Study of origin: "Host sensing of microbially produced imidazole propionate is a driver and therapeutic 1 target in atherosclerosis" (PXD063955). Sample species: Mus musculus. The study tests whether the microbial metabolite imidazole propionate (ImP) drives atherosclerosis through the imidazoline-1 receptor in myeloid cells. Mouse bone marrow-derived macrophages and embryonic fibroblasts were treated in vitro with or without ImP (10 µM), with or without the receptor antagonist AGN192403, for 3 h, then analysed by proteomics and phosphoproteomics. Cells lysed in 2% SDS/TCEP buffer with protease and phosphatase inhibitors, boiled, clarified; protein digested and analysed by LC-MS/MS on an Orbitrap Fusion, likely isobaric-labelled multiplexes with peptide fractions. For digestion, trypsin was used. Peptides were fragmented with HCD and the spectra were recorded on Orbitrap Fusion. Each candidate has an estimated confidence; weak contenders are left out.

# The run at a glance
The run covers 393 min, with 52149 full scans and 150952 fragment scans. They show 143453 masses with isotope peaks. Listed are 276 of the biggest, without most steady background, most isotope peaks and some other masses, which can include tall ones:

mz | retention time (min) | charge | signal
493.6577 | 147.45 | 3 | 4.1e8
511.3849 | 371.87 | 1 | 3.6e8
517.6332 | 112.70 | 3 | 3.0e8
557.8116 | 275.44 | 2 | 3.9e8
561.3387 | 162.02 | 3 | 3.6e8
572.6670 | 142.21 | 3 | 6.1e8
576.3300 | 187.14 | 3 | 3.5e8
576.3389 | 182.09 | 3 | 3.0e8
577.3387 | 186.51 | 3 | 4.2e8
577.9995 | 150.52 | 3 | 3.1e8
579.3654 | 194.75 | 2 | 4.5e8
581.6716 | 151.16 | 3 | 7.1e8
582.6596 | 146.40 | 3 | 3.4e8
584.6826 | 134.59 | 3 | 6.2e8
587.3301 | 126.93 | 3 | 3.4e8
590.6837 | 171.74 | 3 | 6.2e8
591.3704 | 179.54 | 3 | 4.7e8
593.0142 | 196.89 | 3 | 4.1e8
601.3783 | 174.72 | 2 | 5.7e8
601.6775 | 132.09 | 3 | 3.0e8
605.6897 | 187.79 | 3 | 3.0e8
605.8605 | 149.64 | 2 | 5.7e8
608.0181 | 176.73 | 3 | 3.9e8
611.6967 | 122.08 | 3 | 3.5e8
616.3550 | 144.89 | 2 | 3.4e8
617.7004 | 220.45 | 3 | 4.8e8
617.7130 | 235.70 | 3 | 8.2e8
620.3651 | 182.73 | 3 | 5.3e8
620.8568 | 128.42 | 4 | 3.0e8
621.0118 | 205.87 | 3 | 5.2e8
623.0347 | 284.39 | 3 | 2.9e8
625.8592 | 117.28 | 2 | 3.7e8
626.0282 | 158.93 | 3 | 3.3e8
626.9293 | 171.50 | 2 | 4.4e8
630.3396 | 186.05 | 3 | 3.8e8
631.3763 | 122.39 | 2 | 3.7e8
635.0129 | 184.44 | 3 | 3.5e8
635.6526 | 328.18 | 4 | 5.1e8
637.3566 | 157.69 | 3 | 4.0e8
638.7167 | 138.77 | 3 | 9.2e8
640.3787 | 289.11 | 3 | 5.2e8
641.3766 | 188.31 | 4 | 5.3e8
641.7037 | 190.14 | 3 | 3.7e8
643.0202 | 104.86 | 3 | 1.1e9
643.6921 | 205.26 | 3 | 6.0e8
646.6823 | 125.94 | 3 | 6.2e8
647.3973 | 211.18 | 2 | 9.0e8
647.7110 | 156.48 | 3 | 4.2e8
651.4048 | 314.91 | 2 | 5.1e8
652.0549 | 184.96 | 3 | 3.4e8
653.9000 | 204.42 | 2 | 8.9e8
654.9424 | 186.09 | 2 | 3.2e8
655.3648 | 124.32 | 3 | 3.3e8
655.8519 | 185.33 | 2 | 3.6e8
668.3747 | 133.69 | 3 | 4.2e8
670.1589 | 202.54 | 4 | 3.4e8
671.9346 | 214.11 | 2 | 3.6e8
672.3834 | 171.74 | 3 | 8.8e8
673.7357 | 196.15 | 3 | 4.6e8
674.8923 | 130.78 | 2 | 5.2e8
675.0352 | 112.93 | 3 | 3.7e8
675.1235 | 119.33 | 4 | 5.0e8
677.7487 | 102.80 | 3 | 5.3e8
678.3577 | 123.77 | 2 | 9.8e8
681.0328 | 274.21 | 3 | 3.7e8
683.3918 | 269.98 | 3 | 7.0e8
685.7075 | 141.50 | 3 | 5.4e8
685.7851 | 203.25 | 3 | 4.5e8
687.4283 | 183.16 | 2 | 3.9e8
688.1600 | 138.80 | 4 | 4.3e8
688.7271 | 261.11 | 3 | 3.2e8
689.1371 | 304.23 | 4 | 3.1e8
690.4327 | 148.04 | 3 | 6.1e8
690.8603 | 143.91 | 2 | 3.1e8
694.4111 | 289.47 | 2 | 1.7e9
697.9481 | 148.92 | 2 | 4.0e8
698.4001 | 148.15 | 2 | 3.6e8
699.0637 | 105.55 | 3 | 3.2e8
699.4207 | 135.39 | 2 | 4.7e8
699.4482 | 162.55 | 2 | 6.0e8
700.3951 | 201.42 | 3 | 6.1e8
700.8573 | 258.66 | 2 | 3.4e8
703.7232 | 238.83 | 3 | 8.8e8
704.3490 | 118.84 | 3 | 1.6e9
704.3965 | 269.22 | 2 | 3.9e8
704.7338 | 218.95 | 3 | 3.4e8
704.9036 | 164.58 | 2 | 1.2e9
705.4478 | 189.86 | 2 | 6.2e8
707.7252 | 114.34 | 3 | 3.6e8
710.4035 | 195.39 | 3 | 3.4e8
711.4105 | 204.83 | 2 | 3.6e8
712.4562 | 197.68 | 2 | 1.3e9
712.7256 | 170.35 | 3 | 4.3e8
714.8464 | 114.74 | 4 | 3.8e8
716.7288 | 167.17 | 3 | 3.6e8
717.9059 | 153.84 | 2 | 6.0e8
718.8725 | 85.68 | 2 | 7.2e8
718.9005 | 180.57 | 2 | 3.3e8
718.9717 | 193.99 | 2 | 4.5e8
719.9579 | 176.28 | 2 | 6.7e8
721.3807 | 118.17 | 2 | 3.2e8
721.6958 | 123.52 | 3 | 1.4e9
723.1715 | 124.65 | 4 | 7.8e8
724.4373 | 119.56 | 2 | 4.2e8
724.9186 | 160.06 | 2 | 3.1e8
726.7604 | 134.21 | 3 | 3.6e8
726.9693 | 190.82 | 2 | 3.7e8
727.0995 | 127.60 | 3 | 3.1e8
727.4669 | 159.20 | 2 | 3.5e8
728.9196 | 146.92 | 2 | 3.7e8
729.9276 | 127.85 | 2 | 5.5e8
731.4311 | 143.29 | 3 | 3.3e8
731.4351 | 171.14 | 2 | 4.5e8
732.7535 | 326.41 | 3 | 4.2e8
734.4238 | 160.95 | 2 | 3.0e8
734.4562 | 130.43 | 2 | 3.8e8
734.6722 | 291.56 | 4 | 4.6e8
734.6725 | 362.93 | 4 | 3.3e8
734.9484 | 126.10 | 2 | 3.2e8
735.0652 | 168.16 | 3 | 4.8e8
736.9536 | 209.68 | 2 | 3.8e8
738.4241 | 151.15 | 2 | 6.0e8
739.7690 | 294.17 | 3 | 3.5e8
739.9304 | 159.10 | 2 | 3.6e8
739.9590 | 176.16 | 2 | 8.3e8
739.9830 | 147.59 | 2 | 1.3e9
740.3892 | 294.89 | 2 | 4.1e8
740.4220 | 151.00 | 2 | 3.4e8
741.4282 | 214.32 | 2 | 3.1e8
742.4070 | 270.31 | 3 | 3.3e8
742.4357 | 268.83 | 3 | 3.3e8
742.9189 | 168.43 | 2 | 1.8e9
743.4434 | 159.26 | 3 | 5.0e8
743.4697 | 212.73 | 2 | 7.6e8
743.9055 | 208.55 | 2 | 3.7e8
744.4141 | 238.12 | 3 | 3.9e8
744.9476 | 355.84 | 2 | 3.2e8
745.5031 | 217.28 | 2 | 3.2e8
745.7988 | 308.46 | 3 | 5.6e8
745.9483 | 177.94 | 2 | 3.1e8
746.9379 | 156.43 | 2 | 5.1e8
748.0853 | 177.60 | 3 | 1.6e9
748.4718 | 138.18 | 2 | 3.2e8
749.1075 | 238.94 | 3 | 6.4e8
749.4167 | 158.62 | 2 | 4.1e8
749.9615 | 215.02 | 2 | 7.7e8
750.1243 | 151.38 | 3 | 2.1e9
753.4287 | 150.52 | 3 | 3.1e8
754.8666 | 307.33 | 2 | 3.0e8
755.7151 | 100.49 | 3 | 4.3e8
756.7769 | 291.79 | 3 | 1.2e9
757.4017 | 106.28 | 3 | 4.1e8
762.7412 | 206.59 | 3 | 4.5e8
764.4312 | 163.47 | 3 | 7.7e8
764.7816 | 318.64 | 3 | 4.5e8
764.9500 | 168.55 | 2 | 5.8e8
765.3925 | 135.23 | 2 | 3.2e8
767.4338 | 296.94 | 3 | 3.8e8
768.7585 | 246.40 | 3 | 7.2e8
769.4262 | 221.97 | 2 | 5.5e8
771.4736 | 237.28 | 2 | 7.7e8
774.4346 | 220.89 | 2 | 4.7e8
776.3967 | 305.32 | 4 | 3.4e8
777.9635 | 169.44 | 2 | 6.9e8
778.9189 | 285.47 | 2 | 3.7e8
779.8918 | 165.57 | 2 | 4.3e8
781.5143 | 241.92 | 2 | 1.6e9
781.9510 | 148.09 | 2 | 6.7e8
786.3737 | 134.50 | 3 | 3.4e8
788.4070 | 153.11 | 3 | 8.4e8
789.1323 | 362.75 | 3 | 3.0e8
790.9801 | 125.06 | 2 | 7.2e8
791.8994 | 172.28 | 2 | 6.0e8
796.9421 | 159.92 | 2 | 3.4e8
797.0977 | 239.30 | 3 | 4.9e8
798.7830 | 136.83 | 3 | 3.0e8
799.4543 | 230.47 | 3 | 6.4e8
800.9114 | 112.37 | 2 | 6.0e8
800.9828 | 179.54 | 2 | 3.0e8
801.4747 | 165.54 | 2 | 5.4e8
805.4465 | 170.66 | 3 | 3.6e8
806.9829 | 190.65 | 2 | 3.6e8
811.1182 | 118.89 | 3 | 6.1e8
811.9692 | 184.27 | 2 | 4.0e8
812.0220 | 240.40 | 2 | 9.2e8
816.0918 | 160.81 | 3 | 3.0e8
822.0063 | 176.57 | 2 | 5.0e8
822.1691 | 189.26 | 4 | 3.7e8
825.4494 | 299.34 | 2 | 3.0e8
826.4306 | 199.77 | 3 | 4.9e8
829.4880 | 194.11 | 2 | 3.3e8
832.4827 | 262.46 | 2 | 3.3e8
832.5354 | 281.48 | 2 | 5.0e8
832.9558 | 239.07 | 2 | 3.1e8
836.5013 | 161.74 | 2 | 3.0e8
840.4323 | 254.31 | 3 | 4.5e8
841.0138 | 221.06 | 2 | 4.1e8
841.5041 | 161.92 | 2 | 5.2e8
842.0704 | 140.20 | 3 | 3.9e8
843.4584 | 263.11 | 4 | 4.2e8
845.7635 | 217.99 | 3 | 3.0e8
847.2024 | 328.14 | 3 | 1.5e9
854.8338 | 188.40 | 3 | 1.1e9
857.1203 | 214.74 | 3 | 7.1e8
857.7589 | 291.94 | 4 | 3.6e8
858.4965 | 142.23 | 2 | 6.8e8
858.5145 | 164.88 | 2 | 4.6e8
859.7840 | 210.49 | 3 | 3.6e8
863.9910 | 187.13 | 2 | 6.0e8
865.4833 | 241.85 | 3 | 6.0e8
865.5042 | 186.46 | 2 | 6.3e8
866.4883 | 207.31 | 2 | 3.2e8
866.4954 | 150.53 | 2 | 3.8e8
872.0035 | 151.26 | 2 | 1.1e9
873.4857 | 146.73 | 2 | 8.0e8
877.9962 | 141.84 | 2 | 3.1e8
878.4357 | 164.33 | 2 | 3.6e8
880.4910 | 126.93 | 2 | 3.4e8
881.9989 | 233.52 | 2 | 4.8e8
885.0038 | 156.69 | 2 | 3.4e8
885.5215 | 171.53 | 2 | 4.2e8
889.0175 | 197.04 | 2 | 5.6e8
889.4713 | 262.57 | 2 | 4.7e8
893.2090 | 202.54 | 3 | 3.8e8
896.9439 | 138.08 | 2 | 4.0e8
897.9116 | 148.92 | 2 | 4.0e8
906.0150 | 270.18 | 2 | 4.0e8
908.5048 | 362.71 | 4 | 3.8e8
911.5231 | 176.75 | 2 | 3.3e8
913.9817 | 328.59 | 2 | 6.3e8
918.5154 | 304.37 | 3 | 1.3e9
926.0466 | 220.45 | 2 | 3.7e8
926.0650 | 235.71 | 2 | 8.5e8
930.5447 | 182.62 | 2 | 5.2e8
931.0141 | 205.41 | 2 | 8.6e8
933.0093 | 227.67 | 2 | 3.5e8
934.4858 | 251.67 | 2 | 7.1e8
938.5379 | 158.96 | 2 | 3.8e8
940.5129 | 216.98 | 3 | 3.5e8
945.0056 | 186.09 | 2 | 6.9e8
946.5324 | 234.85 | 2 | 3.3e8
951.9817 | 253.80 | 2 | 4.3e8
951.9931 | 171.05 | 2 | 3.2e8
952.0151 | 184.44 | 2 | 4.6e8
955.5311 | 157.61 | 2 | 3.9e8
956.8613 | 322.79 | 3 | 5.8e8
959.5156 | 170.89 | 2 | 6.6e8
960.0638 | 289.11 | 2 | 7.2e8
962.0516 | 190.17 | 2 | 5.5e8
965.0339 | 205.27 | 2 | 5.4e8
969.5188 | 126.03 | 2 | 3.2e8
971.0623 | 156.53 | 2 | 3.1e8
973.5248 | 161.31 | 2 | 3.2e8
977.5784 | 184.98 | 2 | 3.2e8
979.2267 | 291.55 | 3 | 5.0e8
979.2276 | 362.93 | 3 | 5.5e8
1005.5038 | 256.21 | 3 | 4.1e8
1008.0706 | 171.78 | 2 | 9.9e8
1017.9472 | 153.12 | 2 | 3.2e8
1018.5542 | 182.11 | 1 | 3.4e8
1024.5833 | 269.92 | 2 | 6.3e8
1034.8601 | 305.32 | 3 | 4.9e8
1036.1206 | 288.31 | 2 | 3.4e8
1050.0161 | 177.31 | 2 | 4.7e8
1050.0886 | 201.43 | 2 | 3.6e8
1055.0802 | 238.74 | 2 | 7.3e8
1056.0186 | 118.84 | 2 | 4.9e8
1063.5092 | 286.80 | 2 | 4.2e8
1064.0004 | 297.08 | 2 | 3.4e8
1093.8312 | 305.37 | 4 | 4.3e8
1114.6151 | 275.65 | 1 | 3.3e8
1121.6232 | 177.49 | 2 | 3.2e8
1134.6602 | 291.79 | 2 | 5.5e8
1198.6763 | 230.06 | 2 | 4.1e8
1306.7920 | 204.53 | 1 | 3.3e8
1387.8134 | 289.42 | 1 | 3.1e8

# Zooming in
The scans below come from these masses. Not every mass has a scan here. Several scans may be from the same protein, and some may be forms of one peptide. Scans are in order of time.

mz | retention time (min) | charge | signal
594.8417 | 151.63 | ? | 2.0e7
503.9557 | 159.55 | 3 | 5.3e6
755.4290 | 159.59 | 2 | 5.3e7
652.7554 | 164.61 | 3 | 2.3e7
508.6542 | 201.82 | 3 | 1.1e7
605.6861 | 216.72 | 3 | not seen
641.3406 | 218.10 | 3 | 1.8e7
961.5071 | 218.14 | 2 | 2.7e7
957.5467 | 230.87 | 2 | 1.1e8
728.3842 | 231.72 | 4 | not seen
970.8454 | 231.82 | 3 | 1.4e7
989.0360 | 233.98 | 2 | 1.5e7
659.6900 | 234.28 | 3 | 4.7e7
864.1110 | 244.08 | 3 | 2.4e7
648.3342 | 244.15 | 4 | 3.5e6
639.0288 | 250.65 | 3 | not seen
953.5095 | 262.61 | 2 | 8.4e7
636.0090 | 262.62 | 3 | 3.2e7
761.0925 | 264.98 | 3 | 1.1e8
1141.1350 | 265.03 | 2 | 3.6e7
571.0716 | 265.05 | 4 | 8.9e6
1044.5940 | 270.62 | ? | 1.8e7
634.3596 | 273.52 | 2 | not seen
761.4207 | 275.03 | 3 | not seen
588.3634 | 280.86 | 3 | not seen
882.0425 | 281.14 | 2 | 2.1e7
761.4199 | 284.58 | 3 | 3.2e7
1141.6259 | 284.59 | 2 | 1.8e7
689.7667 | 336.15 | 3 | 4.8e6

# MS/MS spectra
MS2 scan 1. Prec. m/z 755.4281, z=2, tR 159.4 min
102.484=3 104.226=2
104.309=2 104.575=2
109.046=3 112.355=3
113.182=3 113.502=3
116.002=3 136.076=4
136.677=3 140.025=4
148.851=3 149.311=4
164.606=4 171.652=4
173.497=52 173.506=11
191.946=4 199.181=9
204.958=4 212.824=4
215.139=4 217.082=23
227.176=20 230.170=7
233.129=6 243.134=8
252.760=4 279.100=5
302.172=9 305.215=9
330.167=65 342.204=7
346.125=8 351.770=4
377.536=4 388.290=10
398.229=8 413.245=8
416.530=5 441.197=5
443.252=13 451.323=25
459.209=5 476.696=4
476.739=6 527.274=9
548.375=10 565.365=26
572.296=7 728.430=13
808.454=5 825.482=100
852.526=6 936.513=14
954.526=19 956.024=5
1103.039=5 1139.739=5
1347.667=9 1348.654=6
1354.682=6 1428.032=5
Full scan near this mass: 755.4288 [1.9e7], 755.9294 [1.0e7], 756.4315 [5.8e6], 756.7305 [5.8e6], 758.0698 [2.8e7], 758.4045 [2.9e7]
Leading candidate: TDLLLEPYNK[TMTpro] (prob. 99%)
Annotated peaks: y4 = 825.48, b3 = 330.17, y2 = 565.37, y1 = 451.32, b2 = 217.08, int. LL = 227.18, y5 = 954.53, y5-H2O = 936.51, y3 = 728.43, b4 = 443.25, int. LL-CO = 199.18, a3 = 302.17, cleaved tag = 305.22, int. LE = 243.13, int. DLL = 342.20, y4-NH3 = 808.45, int. LE-CO = 215.14, immonium Y = 136.08

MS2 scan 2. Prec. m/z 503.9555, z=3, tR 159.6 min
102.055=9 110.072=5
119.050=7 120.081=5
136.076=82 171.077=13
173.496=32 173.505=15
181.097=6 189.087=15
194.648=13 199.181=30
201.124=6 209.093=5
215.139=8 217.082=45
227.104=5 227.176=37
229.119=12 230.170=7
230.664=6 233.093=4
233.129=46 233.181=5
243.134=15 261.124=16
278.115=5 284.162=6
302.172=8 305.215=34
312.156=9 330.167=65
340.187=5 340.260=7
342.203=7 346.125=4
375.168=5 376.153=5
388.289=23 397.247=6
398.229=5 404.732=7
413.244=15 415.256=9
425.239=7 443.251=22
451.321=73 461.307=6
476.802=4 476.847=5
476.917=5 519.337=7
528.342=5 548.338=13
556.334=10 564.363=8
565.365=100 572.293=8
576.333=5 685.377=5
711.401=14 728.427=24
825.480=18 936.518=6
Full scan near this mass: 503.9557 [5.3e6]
The same neutral mass as scan 1, at another charge and at about the same time. Shared peaks include that scan's b2, b3, b4, y1, y2, y3 and y4.
Leading candidate: TDLLLEPYNK[TMTpro] (prob. 99%)
Annotated peaks: y2 = 565.37, immonium Y = 136.08, y1 = 451.32, b3 = 330.17, int. PY-CO = 233.13, b2 = 217.08, int. LL = 227.18, cleaved tag = 305.22, int. LL-CO = 199.18, y3 = 728.43, b4 = 443.25, y4 = 825.48, int. PY = 261.12, y4++ = 413.24, a2 = 189.09, int. LE = 243.13, y3-NH3 = 711.40, y2-NH3 = 548.34, int. DL = 229.12, b5 = 556.33, a4 = 415.26, immonium E = 102.06, b3-H2O = 312.16, int. LE-CO = 215.14, a3 = 302.17, int. DLL = 342.20, int. LLL = 340.26, b4-H2O = 425.24, y4-NH3++ = 404.73, int. DL-CO = 201.12, y5-H2O = 936.52, b6 = 685.38, int. PYN = 375.17, int. EP = 227.10, int. EP-H2O = 209.09, a5 = 528.34, int. YN = 278.12, int. LEP = 340.19

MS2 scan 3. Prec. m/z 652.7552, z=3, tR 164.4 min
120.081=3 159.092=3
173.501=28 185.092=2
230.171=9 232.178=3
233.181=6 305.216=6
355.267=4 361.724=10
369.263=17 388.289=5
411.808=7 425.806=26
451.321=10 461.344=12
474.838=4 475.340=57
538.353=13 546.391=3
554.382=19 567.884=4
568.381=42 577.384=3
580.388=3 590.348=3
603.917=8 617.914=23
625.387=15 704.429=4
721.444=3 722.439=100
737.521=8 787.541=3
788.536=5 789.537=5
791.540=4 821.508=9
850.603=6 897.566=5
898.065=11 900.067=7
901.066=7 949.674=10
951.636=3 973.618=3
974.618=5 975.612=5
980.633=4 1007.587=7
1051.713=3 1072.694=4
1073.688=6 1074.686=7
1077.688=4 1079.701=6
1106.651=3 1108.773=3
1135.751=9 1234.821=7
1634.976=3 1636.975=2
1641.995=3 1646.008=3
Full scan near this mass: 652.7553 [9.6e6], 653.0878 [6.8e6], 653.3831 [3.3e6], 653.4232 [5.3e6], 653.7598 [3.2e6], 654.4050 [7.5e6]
Leading candidate: [TMTpro]-K[TMTpro]LVWVPSSK[TMTpro] (prob. 99%)
Annotated peaks: y4 = 722.44, b3++ = 475.34, b4++ = 568.38, b2++ = 425.81, b5++ = 617.91, b1++ = 369.26, y3 = 625.39, y2 = 538.35, y1 = 451.32, y4++ = 361.72, b3 = 949.67, y5 = 821.51, b4 = 1135.75, b1 = 737.52, b5 = 1234.82, y6 = 1007.59, cleaved tag = 305.22, b2 = 850.60, y4-H2O = 704.43, immonium W = 159.09, y7 = 1106.65, int. PS = 185.09

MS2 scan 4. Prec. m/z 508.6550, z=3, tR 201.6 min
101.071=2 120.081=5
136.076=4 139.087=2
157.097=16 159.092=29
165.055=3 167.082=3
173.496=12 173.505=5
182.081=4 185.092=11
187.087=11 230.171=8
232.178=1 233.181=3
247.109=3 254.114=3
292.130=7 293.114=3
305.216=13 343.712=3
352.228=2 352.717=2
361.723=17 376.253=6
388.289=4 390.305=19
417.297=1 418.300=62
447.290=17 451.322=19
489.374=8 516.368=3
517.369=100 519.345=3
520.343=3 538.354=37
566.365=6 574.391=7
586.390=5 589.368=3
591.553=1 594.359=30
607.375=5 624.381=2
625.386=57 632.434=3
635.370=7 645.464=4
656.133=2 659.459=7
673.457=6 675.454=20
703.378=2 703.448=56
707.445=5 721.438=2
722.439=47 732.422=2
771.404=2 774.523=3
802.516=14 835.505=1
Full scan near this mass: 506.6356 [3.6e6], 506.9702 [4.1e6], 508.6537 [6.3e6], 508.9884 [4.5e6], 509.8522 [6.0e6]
Compared with scan 3, this peptide measures about 432.30 Da lighter. Shared peaks include that scan's y1, y2, y3, y4 and y4++. Moved by the same mass: scan 3's b2 to 418.30 (b1 here), b3 to 517.37 (b2 here), b4 to 703.45 (b3 here), b5 to 802.52 (b4 here).
Leading candidate: [TMTpro]-LVWVPSSK[TMTpro] (prob. 99%)
Annotated peaks: b2 = 517.37, b1 = 418.30, y3 = 625.39, b3 = 703.45, y4 = 722.44, y2 = 538.35, immonium W = 159.09, a3 = 675.45, y1 = 451.32, a1 = 390.31, y4++ = 361.72, int. PS-CO = 157.10, b4 = 802.52, cleaved tag = 305.22, int. PS = 185.09, a2 = 489.37, y3-H2O = 607.38, int. PS-H2O = 167.08, a4 = 774.52, y2-H2O = 520.34, y4-H2O++ = 352.72

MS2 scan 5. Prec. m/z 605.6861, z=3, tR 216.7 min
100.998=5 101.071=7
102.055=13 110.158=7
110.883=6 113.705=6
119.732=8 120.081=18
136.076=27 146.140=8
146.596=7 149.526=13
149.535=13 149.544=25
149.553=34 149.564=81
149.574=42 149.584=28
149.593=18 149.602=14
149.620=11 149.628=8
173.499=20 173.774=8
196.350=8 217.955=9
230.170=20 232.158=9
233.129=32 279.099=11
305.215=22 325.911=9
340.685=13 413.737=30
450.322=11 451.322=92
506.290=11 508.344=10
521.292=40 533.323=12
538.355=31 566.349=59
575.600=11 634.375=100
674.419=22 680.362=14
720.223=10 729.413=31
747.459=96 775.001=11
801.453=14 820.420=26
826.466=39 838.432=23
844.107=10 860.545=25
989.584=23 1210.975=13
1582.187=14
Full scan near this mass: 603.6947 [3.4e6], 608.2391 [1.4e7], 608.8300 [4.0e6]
Leading candidate: [TMTpro]-TDLLLEPYN[Deamidated]K[TMTpro] (prob. 99%)
Annotated peaks: b3 = 634.38, b4 = 747.46, y1 = 451.32, y2 = 566.35, b2 = 521.29, y4 = 826.47, y3 = 729.41, y4++ = 413.74, immonium Y = 136.08, b5 = 860.55, b6 = 989.58, cleaved tag = 305.22, immonium E = 102.06, int. YN[Deamidated] = 279.10

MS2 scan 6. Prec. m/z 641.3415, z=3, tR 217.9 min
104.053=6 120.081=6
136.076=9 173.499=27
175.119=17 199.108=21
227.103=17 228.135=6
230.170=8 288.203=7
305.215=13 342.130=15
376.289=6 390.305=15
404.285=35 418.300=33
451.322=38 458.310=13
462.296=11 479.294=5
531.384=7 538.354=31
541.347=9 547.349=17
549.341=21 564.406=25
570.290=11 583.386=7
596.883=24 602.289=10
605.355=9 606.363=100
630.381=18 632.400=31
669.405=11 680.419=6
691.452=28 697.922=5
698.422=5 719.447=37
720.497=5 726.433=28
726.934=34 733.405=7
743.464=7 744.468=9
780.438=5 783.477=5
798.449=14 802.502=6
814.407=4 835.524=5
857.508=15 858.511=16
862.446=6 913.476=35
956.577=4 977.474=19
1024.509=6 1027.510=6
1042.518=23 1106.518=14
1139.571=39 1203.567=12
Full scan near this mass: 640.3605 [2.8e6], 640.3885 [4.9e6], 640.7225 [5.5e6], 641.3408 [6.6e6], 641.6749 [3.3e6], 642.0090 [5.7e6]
Leading candidate: [TMTpro]-IMGIPEDEQM[Oxidation]GLLR (prob. 99%)
Annotated peaks: b3 = 606.36, y10-CH4SO = 1139.57, b4 = 719.45, y8-CH4SO = 913.48, b1 = 418.30, a4 = 691.45, y9-CH4SO = 1042.52, b2 = 549.34, y8 = 977.47, y1 = 175.12, a1 = 390.31, int. PED = 342.13, y7-CH4SO = 798.45, y9 = 1106.52, y4 = 458.31, cleaved tag = 305.22, y10 = 1203.57, y6-CH4SO = 669.41, y10-CH4SO++ = 570.29, y10++ = 602.29, y5-CH4SO = 541.35, y2 = 288.20, y6 = 733.41, immonium M = 104.05, y7 = 862.45

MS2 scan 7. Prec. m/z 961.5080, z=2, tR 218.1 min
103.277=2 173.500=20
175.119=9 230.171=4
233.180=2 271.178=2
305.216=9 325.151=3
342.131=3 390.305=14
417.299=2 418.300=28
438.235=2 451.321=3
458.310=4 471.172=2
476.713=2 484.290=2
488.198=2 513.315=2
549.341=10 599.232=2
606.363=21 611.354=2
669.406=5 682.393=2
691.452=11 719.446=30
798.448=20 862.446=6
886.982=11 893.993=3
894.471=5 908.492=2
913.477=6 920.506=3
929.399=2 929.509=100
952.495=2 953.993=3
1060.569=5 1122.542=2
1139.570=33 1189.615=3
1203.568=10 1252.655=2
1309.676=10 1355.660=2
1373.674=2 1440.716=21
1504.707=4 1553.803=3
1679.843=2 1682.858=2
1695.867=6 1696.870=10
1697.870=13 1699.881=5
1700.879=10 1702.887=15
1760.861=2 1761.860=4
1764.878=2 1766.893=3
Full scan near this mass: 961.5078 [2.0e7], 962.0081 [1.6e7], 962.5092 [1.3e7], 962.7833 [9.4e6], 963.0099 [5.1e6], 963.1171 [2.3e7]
The same neutral mass as scan 6, at another charge and at about the same time. The peaks in common include scan 6's b1, b2, b3, b4, y1, y4, y7 and y10.
Leading candidate: [TMTpro]-IMGIPEDEQM[Oxidation]GLLR (prob. 99%)
Annotated peaks: parent-CH4SO++ = 929.51, y10-CH4SO = 1139.57, b4 = 719.45, b1 = 418.30, y13-CH4SO = 1440.72, b3 = 606.36, y7-CH4SO = 798.45, a1 = 390.31, a4 = 691.45, y12-CH4SO = 1309.68, y10 = 1203.57, b2 = 549.34, y1 = 175.12, cleaved tag = 305.22, y7 = 862.45, y8-CH4SO = 913.48, y6-CH4SO = 669.41, b7 = 1060.57, y13 = 1504.71, y4 = 458.31, b8 = 1189.62, int. PED = 342.13, y11-CH4SO = 1252.66, int. PEDEQ = 599.23, y2-NH3 = 271.18, y12 = 1373.67, parent-H2O++ = 952.50, int. PEDE = 471.17, y12-H2O = 1355.66

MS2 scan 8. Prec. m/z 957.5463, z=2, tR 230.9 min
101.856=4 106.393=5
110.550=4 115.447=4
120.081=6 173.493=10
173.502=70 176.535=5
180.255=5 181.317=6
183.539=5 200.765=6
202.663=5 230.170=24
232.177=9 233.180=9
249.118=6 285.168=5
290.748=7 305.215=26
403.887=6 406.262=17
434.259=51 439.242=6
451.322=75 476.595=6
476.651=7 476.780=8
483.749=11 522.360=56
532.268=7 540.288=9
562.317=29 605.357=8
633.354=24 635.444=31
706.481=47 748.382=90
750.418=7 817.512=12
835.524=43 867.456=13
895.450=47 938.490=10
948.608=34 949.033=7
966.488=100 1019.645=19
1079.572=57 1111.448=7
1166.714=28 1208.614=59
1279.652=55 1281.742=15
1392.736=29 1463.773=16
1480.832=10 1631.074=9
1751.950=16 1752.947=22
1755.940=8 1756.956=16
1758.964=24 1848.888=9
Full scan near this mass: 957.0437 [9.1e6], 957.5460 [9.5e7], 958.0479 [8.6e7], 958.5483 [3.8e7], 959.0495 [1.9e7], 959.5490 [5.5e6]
Leading candidate: [TMTpro]-EQADFAIEALAK[TMTpro] (prob. 65%) / [TMTpro]-EQADFALEALAK[TMTpro] (prob. 35%)
The I/L forms fit the peaks equally well.
Annotated peaks (top candidate): b6 = 966.49, b4 = 748.38, y1 = 451.32, b8 = 1208.61, b7 = 1079.57, y2 = 522.36, b9 = 1279.65, b1 = 434.26, y4 = 706.48, b5 = 895.45, y5 = 835.52, y6 = 948.61, y3 = 635.44, b10 = 1392.74, b2 = 562.32, y8 = 1166.71, cleaved tag = 305.22, b3 = 633.35, y7 = 1019.65, a1 = 406.26, b11 = 1463.77, y9 = 1281.74, a5 = 867.46, y5-H2O = 817.51, a6 = 938.49, y11 = 1480.83, a3 = 605.36, parent-NH3++ = 949.03, immonium F = 120.08

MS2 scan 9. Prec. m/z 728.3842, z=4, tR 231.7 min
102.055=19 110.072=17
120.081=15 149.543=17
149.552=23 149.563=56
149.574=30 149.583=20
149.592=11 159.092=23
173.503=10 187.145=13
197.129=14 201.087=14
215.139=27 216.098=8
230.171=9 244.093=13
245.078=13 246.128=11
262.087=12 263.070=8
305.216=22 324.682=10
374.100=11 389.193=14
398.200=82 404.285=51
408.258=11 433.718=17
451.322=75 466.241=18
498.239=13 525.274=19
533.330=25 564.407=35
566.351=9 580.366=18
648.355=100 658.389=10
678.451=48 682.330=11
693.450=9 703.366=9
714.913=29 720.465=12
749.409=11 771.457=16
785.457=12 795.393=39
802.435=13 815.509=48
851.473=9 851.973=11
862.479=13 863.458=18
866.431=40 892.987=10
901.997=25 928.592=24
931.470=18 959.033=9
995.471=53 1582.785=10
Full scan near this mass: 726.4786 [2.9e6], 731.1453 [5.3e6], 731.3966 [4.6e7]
Leading candidate: [TMTpro]-VEDM[Oxidation]AELTC[Carbamidomethyl]LNEASVLHNLK[TMTpro] (prob. 99%)
Annotated peaks: b3 = 648.36, y1 = 451.32, b6 = 995.47, b1 = 404.29, y3 = 678.45, y4 = 815.51, b5 = 866.43, b4 = 795.39, y2 = 564.41, y10++ = 714.91, int. LT = 215.14, y13++ = 902.00, b2 = 533.33, y5 = 928.59, cleaved tag = 305.22, immonium E = 102.06, b6-CH4SO = 931.47, immonium H = 110.07, y11++ = 771.46, int. AE = 201.09, int. LT-H2O = 197.13, int. NE = 244.09, int. LT-CO = 187.15, b5-CH4SO = 802.44, int. ED = 245.08, int. TC[Carbamidomethyl] = 262.09, y12++ isotope = 851.97, y4++ = 408.26, y13-H2O++ = 892.99, y12++ = 851.47, int. NE-CO = 216.10, int. DM[Oxidation] = 263.07

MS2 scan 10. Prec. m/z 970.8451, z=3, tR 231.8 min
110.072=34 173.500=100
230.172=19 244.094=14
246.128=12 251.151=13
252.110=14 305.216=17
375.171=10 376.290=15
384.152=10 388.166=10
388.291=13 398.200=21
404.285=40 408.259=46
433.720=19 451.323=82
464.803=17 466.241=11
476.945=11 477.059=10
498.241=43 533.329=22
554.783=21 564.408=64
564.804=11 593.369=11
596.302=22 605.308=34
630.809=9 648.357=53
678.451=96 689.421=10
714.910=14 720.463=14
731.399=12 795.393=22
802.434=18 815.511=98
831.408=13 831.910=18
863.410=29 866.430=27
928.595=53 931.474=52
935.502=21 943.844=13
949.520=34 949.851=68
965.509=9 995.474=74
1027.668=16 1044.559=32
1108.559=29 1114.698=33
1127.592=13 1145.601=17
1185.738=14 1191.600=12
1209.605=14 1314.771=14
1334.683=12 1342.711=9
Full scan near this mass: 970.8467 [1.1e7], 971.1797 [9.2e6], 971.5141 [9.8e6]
The same neutral mass as scan 9, in a different charge state and at about the same time. Shared peaks include that scan's b6, y1, y2, y3, y4, y4++, y5 and y10++.
Leading candidate: [TMTpro]-VEDM[Oxidation]AELTC[Carbamidomethyl]LNEASVLHNLK[TMTpro] (prob. 99%)
Annotated peaks: y4 = 815.51, y3 = 678.45, y1 = 451.32, b6 = 995.47, parent-CH4SO+++ isotope = 949.85, y2 = 564.41, b3 = 648.36, y5 = 928.60, b6-CH4SO = 931.47, y4++ = 408.26, b1 = 404.29, immonium H = 110.07, parent-CH4SO+++ = 949.52, y7 = 1114.70, b7-CH4SO = 1044.56, b7 = 1108.56, b5 = 866.43, b4 = 795.39, b2 = 533.33, b5-CH4SO = 802.43, cleaved tag = 305.22, y5++ = 464.80, b8-CH4SO = 1145.60, y6 = 1027.67, a1 = 376.29, b8 = 1209.61, y10++ = 714.91, y8 = 1185.74, int. NE = 244.09, y9 = 1314.77, int. HN = 252.11, int. LH = 251.15, b4-CH4SO = 731.40, b8-H2O = 1191.60, y8++ = 593.37, int. LTC[Carbamidomethyl] = 375.17, int. C[Carbamidomethyl]LN = 388.17

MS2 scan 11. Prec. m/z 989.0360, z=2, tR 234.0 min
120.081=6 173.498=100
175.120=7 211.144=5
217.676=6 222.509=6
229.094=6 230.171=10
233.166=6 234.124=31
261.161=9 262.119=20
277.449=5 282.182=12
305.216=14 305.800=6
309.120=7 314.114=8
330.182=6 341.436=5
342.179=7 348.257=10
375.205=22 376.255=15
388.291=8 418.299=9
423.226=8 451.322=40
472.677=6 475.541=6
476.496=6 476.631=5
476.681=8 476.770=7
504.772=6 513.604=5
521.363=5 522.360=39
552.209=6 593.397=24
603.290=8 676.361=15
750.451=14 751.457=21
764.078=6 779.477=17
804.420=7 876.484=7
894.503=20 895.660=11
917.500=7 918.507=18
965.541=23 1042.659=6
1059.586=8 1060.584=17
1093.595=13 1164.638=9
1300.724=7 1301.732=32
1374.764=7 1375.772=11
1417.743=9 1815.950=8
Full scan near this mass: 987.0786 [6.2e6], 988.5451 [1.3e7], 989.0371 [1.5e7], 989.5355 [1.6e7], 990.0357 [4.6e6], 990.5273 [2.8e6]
Leading candidate: NFINNPLAQADWAAK[TMTpro] (prob. 99%)
Annotated peaks: y1 = 451.32, y2 = 522.36, a2 = 234.12, y3 = 593.40, y6 = 965.54, b3 = 375.21, b2 = 262.12, y5 = 894.50, y4 = 779.48, cleaved tag = 305.22, y7 = 1093.60, int. PLA = 282.18, y8 = 1164.64, b5 = 603.29, int. INN = 342.18, y10 = 1374.76, immonium F = 120.08

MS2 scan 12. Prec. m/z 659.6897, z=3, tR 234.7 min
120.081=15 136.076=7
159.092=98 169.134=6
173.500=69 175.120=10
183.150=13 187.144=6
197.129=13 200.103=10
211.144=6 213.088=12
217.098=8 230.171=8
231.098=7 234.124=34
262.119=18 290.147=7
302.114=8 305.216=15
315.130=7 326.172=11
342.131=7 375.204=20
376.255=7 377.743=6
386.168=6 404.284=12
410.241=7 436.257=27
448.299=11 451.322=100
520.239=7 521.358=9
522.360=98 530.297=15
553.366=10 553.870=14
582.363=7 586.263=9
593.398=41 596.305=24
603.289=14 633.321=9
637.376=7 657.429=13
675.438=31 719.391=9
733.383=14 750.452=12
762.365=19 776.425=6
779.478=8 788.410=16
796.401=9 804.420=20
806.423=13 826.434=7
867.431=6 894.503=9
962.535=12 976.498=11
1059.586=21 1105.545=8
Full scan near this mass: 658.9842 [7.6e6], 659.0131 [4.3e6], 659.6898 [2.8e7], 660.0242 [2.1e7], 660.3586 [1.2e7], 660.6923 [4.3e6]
The same neutral mass as scan 11, at another charge. The peaks in common include scan 11's b2, b3, b5, y1, y2, y3, y4 and y5.
Leading candidate: NFINNPLAQADWAAK[TMTpro] (prob. 99%)
Annotated peaks: y1 = 451.32, immonium W = 159.09, y2 = 522.36, y3 = 593.40, a2 = 234.12, int. PLAQAD = 596.31, b3 = 375.20, b2 = 262.12, cleaved tag = 305.22, immonium F = 120.08, b5 = 603.29, int. PL-CO = 183.15, int. AQ = 200.10, b5-NH3 = 586.26, y5 = 894.50, b7-NH3 = 796.40, y4 = 779.48, int. DW = 302.11, int. QAD = 315.13, int. PLAQ = 410.24, int. PL = 211.14, int. AQAD = 386.17, b8-NH3 = 867.43

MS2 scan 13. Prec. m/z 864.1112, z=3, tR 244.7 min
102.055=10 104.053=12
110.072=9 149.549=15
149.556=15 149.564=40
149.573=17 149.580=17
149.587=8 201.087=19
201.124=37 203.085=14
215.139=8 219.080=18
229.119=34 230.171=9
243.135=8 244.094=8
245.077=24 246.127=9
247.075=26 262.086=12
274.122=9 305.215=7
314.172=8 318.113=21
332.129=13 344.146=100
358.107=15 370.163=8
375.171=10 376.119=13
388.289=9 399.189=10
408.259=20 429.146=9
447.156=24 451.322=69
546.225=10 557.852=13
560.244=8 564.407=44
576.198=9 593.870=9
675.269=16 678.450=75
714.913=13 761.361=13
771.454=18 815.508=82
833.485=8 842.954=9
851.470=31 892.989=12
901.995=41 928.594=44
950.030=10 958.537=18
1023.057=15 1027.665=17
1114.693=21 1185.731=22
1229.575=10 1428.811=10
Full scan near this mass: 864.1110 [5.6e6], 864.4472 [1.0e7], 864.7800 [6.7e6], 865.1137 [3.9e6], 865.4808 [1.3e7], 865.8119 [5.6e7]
Relative to scan 9, the neutral mass is about 320.20 Da lighter. The peaks in common include scan 9's y3, y4, y4++, y5, y10++, y11++, y12++ and y13++. Shifted by that mass: that scan's b5 to 546.23, b6 to 675.27.
Leading candidate: VEDMAELTC[Carbamidomethyl]LNEASVLHNLK[TMTpro] (prob. 99%)
Annotated peaks: b3 = 344.15, y4 = 815.51, y3 = 678.45, y1 = 451.32, y5 = 928.59, y2 = 564.41, y13++ = 902.00, a2 = 201.12, b2 = 229.12, y12++ = 851.47, int. DM = 247.08, int. ED = 245.08, int. EDMA = 447.16, y8 = 1185.73, int. DMA = 318.11, y7 = 1114.69, y4++ = 408.26, int. AE = 201.09, y11++ = 771.45, y14++ = 958.54, int. DM-CO = 219.08, y6 = 1027.67, b6 = 675.27, y15++ = 1023.06, int. EDM-H2O = 358.11, int. MA = 203.09, y7++ = 557.85, int. MAE = 332.13, int. EDM = 376.12, y10++ = 714.91, int. TC[Carbamidomethyl] = 262.09, immonium M = 104.05, y13-H2O++ = 892.99, immonium E = 102.06, int. LTC[Carbamidomethyl] = 375.17, b5 = 546.23, y10 = 1428.81, y14-NH3++ = 950.03, int. C[Carbamidomethyl]L = 274.12, y12-NH3++ = 842.95, int. C[Carbamidomethyl]L-CO = 246.13, immonium H = 110.07, int. AEL = 314.17, int. EL = 243.14, int. NE = 244.09, int. LT = 215.14, cleaved tag = 305.22

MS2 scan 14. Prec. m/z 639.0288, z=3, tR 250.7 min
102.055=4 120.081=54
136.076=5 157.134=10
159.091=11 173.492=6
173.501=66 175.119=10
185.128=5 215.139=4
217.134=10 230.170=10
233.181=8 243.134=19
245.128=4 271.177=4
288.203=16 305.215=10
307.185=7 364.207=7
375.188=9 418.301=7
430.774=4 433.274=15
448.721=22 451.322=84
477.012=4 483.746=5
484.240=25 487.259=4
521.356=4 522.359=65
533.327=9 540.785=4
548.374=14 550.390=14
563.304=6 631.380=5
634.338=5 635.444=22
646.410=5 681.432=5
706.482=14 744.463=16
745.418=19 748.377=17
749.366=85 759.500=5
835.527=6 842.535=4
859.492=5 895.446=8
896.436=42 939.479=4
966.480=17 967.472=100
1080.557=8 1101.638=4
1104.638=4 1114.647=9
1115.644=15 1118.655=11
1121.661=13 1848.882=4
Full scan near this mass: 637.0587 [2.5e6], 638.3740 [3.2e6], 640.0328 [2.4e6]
Leading candidate: [TMTpro]-EQ[Deamidated]ADFAIEALAK[TMTpro] (prob. 75%) / [TMTpro]-EQ[Deamidated]ADFALEALAK[TMTpro] (prob. 20%)
The I/L forms fit the peaks equally well.
Annotated peaks (top candidate): b6 = 967.47, b4 = 749.37, y1 = 451.32, y2 = 522.36, immonium F = 120.08, b5 = 896.44, y3 = 635.44, int. IE = 243.13, y4 = 706.48, cleaved tag = 305.22, int. AI-CO = 157.13, b7 = 1080.56, b2 = 563.30, y5 = 835.53, int. AI = 185.13, b3 = 634.34, a6 = 939.48, immonium E = 102.06, int. IE-CO = 215.14

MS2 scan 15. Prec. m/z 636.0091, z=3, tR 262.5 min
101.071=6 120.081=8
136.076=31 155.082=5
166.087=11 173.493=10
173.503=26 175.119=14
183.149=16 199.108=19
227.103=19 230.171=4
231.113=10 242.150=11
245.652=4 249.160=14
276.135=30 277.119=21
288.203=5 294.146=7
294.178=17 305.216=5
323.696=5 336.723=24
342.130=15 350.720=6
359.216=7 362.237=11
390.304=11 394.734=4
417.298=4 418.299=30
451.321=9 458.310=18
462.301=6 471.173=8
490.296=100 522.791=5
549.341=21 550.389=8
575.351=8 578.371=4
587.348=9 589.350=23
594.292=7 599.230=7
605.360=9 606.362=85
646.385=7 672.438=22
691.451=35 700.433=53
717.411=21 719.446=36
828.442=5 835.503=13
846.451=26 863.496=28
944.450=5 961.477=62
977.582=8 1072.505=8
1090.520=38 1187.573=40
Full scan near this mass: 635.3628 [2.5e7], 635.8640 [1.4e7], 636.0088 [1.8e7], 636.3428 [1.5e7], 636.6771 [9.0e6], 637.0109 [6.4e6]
Against scan 7, this peptide measures about 16.00 Da lighter. The peaks in common include that scan's b1, b2, b3, b4, y1 and y4. Moved by the same mass: that scan's y7 to 846.45, y10 to 1187.57.
Leading candidate: [TMTpro]-IMGIPEDEQMGLLR (prob. 99%)
Annotated peaks: b3 = 606.36, y8 = 961.48, y10 = 1187.57, y9 = 1090.52, b4 = 719.45, a4 = 691.45, b1 = 418.30, y7 = 846.45, y5 = 589.35, y6 = 717.41, b2 = 549.34, y4 = 458.31, int. PED = 342.13, y1 = 175.12, a1 = 390.30, y9-H2O = 1072.51, int. PEDE = 471.17, int. PEDEQ = 599.23, y10++ = 594.29, immonium Q = 101.07, cleaved tag = 305.22, y8-NH3 = 944.45, y2 = 288.20, y7-H2O = 828.44, a3 = 578.37

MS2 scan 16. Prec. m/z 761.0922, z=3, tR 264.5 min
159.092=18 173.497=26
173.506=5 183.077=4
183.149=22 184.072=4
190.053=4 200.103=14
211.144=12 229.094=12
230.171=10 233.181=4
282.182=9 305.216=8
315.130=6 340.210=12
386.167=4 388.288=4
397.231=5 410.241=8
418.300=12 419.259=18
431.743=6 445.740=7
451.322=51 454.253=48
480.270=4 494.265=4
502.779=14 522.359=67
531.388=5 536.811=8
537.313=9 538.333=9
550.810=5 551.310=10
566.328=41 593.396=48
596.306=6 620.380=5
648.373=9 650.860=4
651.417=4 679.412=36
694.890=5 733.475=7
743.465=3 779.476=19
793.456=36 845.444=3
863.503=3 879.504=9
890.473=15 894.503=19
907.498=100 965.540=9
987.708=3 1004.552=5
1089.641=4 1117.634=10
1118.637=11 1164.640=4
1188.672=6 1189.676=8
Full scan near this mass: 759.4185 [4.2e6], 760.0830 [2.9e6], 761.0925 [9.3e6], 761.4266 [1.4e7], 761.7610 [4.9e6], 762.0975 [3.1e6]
Relative to scan 11, the neutral mass is about 304.20 Da heavier. Shared peaks include scan 11's y1, y2, y3, y4, y5, y6 and y8. Shifted by that mass: that scan's b2 to 566.33, b3 to 679.41, b5 to 907.50.
Leading candidate: [TMTpro]-NFINNPLAQADWAAK[TMTpro] (prob. 99%)
Annotated peaks: b5 = 907.50, y2 = 522.36, y1 = 451.32, y3 = 593.40, b2 = 566.33, b4 = 793.46, b3 = 679.41, int. PL-CO = 183.15, y4 = 779.48, y5 = 894.50, immonium W = 159.09, b1 = 419.26, b5-NH3 = 890.47, int. AQ = 200.10, int. NN = 229.09, int. PL = 211.14, b7 isotope = 1118.64, b7 = 1117.63, a2 = 538.33, y6 = 965.54, a5 = 879.50, int. PLA = 282.18, cleaved tag = 305.22, int. PLAQ = 410.24, b8 isotope = 1189.68, b8 = 1188.67, int. PLAQAD = 596.31, int. QAD = 315.13, b6 = 1004.55, int. AQAD = 386.17, y8 = 1164.64, a7 = 1089.64, a3 = 651.42

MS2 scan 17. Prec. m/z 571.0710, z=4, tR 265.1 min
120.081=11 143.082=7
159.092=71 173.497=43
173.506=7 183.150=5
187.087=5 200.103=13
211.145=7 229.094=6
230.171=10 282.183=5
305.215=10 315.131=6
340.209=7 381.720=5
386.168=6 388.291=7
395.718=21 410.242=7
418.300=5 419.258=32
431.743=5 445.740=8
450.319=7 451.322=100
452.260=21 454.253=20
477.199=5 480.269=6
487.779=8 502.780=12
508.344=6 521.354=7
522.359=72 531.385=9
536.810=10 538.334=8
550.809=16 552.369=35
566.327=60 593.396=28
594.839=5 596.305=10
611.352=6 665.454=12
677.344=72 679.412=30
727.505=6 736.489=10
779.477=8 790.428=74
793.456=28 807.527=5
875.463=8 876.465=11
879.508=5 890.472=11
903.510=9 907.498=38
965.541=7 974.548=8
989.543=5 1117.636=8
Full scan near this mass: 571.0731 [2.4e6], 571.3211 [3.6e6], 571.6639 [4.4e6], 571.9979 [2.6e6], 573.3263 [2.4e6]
The same neutral mass as scan 16, in a different charge state. Shared peaks include that scan's b4, b5, b7, y1, y2, y3, y4 and y6.
Leading candidate: [TMTpro]-NFINNPLAQADWAAK[TMTpro] (prob. 99%)
Annotated peaks: y1 = 451.32, y2 = 522.36, immonium W = 159.09, b2 = 566.33, b5 = 907.50, b1 = 419.26, b3 = 679.41, y3 = 593.40, b4 = 793.46, int. AQ = 200.10, immonium F = 120.08, b5-NH3 = 890.47, cleaved tag = 305.22, int. PLAQAD = 596.31, a2 = 538.33, y4 = 779.48, b7 = 1117.64, int. PLAQ = 410.24, y6 = 965.54, int. AA = 143.08, int. PL = 211.15, int. NN = 229.09, int. QAD = 315.13, int. AQAD = 386.17, int. PL-CO = 183.15, int. PLA = 282.18, a5 = 879.51

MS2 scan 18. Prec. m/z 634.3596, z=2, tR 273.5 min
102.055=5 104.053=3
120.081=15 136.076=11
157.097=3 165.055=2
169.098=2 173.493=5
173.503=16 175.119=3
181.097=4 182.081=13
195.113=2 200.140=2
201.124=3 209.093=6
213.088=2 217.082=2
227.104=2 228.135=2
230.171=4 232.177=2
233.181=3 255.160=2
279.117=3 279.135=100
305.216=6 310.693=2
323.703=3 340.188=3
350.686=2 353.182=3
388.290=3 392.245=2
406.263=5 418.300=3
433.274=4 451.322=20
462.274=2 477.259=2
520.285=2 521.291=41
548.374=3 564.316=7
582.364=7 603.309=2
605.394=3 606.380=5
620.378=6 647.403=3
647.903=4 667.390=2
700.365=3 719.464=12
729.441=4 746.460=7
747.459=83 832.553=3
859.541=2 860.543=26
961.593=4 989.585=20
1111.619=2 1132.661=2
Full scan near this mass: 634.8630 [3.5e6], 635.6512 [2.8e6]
Against scan 5, this peptide measures about 547.33 Da lighter. Shared peaks include scan 5's b2, b4, b5 and b6. Shifted by that mass: scan 5's y3 to 182.08 (y1 here), y4 to 279.14 (y2 here).
Leading candidate: [TMTpro]-TDLLLEPY (prob. 98%)
Annotated peaks: y2 = 279.14, b4 = 747.46, b2 = 521.29, b5 = 860.54, b6 = 989.59, y1 = 182.08, a4 = 719.46, immonium Y = 136.08, cleaved tag = 305.22, int. EP-H2O = 209.09, b1 = 406.26, a3 = 606.38, immonium E = 102.06, b4-H2O = 729.44, a6 = 961.59, int. LEP = 340.19, a5 = 832.55, int. EP = 227.10

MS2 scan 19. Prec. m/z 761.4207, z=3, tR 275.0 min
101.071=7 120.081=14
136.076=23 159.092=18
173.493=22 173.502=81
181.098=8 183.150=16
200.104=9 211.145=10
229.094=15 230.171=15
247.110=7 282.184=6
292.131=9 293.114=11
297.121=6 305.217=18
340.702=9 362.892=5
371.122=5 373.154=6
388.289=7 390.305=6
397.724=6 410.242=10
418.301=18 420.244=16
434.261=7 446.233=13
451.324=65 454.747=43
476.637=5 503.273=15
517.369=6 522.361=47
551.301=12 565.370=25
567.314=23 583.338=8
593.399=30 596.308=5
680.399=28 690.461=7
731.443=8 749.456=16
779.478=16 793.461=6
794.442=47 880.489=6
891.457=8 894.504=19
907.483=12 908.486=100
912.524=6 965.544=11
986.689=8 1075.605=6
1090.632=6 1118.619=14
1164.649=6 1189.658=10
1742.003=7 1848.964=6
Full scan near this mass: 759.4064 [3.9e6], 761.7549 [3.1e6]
Against scan 17, this peptide measures about 0.99 Da heavier. Shared peaks include that scan's y1, y2, y3, y4 and y6. Shifted by that mass: that scan's b1 to 420.24, b2 to 567.31, b3 to 680.40, b4 to 794.44, b5 to 908.49.
Leading candidate: [TMTpro]-N[Deamidated]FINNPLAQADWAAK[TMTpro] (prob. 99%)
Annotated peaks: b5 = 908.49, y1 = 451.32, y2 = 522.36, b4 = 794.44, y3 = 593.40, b3 = 680.40, b2 = 567.31, y5 = 894.50, cleaved tag = 305.22, immonium W = 159.09, int. PL-CO = 183.15, b1 = 420.24, y4 = 779.48, int. NN = 229.09, immonium F = 120.08, b7 = 1118.62, y6 = 965.54, int. PL = 211.15, b8 = 1189.66, int. PLAQ = 410.24, int. AQ = 200.10, b5-NH3 = 891.46, immonium Q = 101.07, a5 = 880.49, y8 = 1164.65, int. ADW = 373.15, a7 = 1090.63, int. PLA = 282.18, int. PLAQAD = 596.31

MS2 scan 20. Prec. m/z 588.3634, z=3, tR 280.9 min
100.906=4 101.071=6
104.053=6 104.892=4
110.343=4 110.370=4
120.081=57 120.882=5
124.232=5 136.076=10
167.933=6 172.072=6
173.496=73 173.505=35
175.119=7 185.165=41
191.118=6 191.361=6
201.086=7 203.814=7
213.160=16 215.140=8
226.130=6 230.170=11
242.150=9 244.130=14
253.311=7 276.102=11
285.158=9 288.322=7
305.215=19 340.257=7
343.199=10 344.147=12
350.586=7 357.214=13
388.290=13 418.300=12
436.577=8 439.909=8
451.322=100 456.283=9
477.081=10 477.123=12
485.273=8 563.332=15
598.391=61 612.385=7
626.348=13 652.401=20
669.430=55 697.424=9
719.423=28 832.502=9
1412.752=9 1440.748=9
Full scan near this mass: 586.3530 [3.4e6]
Leading candidate: VISGVLQLGNIAFK[TMTpro] (prob. 99%)
Annotated peaks: y1 = 451.32, y2 = 598.39, immonium F = 120.08, y3 = 669.43, a2 = 185.17, y3-NH3 = 652.40, cleaved tag = 305.22, b2 = 213.16, int. SGV = 244.13, b4 = 357.21, b5 = 456.28, int. LQ = 242.15, b7 = 697.42, int. LGN = 285.16, y13++ = 832.50, immonium Q = 101.07, int. GN = 172.07

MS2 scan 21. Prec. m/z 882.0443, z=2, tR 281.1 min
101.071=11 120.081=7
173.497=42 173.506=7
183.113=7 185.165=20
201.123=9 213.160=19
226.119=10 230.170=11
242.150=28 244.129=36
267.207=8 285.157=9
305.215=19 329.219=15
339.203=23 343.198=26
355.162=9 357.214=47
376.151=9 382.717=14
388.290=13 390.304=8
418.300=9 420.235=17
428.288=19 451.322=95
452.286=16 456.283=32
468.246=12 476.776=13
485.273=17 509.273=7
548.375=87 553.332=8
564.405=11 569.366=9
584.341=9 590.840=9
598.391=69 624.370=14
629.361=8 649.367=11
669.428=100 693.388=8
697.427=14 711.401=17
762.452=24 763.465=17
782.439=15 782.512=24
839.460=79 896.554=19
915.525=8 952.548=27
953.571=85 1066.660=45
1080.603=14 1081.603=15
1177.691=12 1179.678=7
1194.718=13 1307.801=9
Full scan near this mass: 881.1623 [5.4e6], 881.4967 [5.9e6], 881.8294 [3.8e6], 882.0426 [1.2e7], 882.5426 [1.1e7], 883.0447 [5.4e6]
The same neutral mass as scan 20, at another charge and at about the same time. Shared peaks include that scan's b2, b4, b5, b7, y1, y2 and y3.
Leading candidate: VISGVLQLGNIAFK[TMTpro] (prob. 99%)
Annotated peaks: y3 = 669.43, y1 = 451.32, y6 = 953.57, y2 = 598.39, b4 = 357.21, y7 = 1066.66, int. SGV = 244.13, b5 = 456.28, int. LQ = 242.15, y4 = 782.51, b4-H2O = 339.20, a2 = 185.17, cleaved tag = 305.22, b2 = 213.16, a5 = 428.29, y5 = 896.55, a4 = 329.22, b7 = 697.43, y8 = 1194.72, y8-NH3 = 1177.69, immonium Q = 101.07, int. SGV-H2O = 226.12, y9 = 1307.80, b6 = 569.37, int. LGN = 285.16, int. IS = 201.12, int. IS-H2O = 183.11, immonium F = 120.08

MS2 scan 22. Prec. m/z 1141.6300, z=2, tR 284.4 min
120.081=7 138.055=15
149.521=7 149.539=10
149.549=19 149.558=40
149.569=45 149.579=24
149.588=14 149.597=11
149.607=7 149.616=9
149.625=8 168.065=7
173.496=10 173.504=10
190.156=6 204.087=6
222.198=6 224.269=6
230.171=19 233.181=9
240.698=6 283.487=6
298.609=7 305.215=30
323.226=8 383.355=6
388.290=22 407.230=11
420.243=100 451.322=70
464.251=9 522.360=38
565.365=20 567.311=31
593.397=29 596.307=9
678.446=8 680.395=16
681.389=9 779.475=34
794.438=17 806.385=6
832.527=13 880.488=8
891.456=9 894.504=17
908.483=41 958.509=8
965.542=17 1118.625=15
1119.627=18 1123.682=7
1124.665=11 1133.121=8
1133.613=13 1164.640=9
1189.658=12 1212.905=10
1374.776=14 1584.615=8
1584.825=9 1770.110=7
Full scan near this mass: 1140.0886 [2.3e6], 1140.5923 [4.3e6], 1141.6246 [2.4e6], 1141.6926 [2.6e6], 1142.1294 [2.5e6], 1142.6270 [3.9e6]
Same neutral mass as scan 19, at another charge, but 9 min later. The peaks in common include scan 19's b8, y1, y2, y3, y4, y5, y6 and y8.
Leading candidate: [TMTpro]-N[Deamidated]FINNPLAQADWAAK[TMTpro] (prob. 99%)
Annotated peaks: b1 = 420.24, y1 = 451.32, b5 = 908.48, y2 = 522.36, y4 = 779.48, b2 = 567.31, cleaved tag = 305.22, y3 = 593.40, b7 isotope = 1119.63, y6 = 965.54, y5 = 894.50, b4 = 794.44, b3 = 680.40, b7 = 1118.63, y10 = 1374.78, b8 = 1189.66, int. PLAQAD = 596.31, y8 = 1164.64, b5-NH3 = 891.46, parent-NH3++ = 1133.12, a5 = 880.49, immonium F = 120.08

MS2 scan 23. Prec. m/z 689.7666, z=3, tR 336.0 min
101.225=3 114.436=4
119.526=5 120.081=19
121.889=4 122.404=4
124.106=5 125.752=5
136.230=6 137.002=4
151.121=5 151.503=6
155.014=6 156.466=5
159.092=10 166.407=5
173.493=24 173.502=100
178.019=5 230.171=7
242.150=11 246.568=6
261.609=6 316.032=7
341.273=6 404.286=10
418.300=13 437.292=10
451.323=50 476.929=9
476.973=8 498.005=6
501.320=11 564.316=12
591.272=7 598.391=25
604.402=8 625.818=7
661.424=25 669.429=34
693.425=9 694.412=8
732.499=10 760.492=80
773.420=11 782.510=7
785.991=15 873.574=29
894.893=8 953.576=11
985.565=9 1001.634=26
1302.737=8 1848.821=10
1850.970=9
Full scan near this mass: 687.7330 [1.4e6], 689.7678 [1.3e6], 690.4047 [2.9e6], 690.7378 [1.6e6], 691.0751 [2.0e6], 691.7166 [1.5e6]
Relative to scan 21, the neutral mass is about 304.20 Da heavier. Shared peaks include that scan's y1, y2, y3, y4 and y6. Shifted by that mass: that scan's b4 to 661.42, b5 to 760.49, b6 to 873.57, b7 to 1001.63.
Leading candidate: [TMTpro]-VISGVLQLGNIAFK[TMTpro] (prob. 99%)
Annotated peaks: b5 = 760.49, y1 = 451.32, y3 = 669.43, b6 = 873.57, b7 = 1001.63, b4 = 661.42, y2 = 598.39, immonium F = 120.08, int. LQ = 242.15, y6 = 953.58, a5 = 732.50, b1 = 404.29, b3 = 604.40, y4 = 782.51

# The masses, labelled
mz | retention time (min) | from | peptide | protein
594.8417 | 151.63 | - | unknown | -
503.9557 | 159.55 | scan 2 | TDLLLEPYNK[TMTpro] | Myh9
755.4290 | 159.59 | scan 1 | TDLLLEPYNK[TMTpro] | Myh9
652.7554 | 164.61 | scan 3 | [TMTpro]-K[TMTpro]LVWVPSSK[TMTpro] | Myh9
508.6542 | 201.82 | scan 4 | [TMTpro]-LVWVPSSK[TMTpro] | Myh9
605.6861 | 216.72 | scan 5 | [TMTpro]-TDLLLEPYN[Deamidated]K[TMTpro] | Myh9
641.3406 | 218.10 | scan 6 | [TMTpro]-IMGIPEDEQM[Oxidation]GLLR | Myh9
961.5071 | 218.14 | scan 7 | [TMTpro]-IMGIPEDEQM[Oxidation]GLLR | Myh9
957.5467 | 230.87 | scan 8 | [TMTpro]-EQADFAIEALAK[TMTpro] (I or L uncertain) | Myh9 (or a close relative)
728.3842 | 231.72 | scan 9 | [TMTpro]-VEDM[Oxidation]AELTC[Carbamidomethyl]LNEASVLHNLK[TMTpro] | Myh9 (or a close relative)
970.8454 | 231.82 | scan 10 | [TMTpro]-VEDM[Oxidation]AELTC[Carbamidomethyl]LNEASVLHNLK[TMTpro] | Myh9 (or a close relative)
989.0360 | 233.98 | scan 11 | NFINNPLAQADWAAK[TMTpro] | Myh9
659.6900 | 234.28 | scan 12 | NFINNPLAQADWAAK[TMTpro] | Myh9
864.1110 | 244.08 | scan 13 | VEDMAELTC[Carbamidomethyl]LNEASVLHNLK[TMTpro] | Myh9 (or a close relative)
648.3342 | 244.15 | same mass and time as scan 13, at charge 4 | VEDMAELTC[Carbamidomethyl]LNEASVLHNLK[TMTpro] | Myh9 (or a close relative)
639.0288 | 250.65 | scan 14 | [TMTpro]-EQ[Deamidated]ADFAIEALAK[TMTpro] (I or L uncertain) | Myh9 (or a close relative)
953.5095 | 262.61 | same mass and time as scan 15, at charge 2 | [TMTpro]-IMGIPEDEQMGLLR | Myh9
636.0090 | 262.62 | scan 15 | [TMTpro]-IMGIPEDEQMGLLR | Myh9
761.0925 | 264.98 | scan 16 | [TMTpro]-NFINNPLAQADWAAK[TMTpro] | Myh9
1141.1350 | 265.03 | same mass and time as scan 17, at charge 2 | [TMTpro]-NFINNPLAQADWAAK[TMTpro] | Myh9
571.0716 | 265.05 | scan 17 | [TMTpro]-NFINNPLAQADWAAK[TMTpro] | Myh9
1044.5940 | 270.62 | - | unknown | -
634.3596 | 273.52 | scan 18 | [TMTpro]-TDLLLEPY | Myh9
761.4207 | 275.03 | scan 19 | [TMTpro]-N[Deamidated]FINNPLAQADWAAK[TMTpro] | Myh9
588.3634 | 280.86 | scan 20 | VISGVLQLGNIAFK[TMTpro] | Myh9
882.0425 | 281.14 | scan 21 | VISGVLQLGNIAFK[TMTpro] | Myh9
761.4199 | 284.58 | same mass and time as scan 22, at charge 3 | [TMTpro]-N[Deamidated]FINNPLAQADWAAK[TMTpro] | Myh9
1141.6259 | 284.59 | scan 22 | [TMTpro]-N[Deamidated]FINNPLAQADWAAK[TMTpro] | Myh9
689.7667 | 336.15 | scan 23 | [TMTpro]-VISGVLQLGNIAFK[TMTpro] | Myh9

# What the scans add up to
- Scans 1, 2, 3, 4, 5, 6, 7, 8, 9, 10, 11, 12, 13, 14, 15, 16, 17, 18, 19, 20, 21, 22 and 23: 9 peptides of Myosin-9 (Myh9, Q8VDD5). These scans cover residues 15-38, 83-102, 290-299, 328-355 and 408-419 of its 1960 residues. 2 of the peptides could also come from a close relative.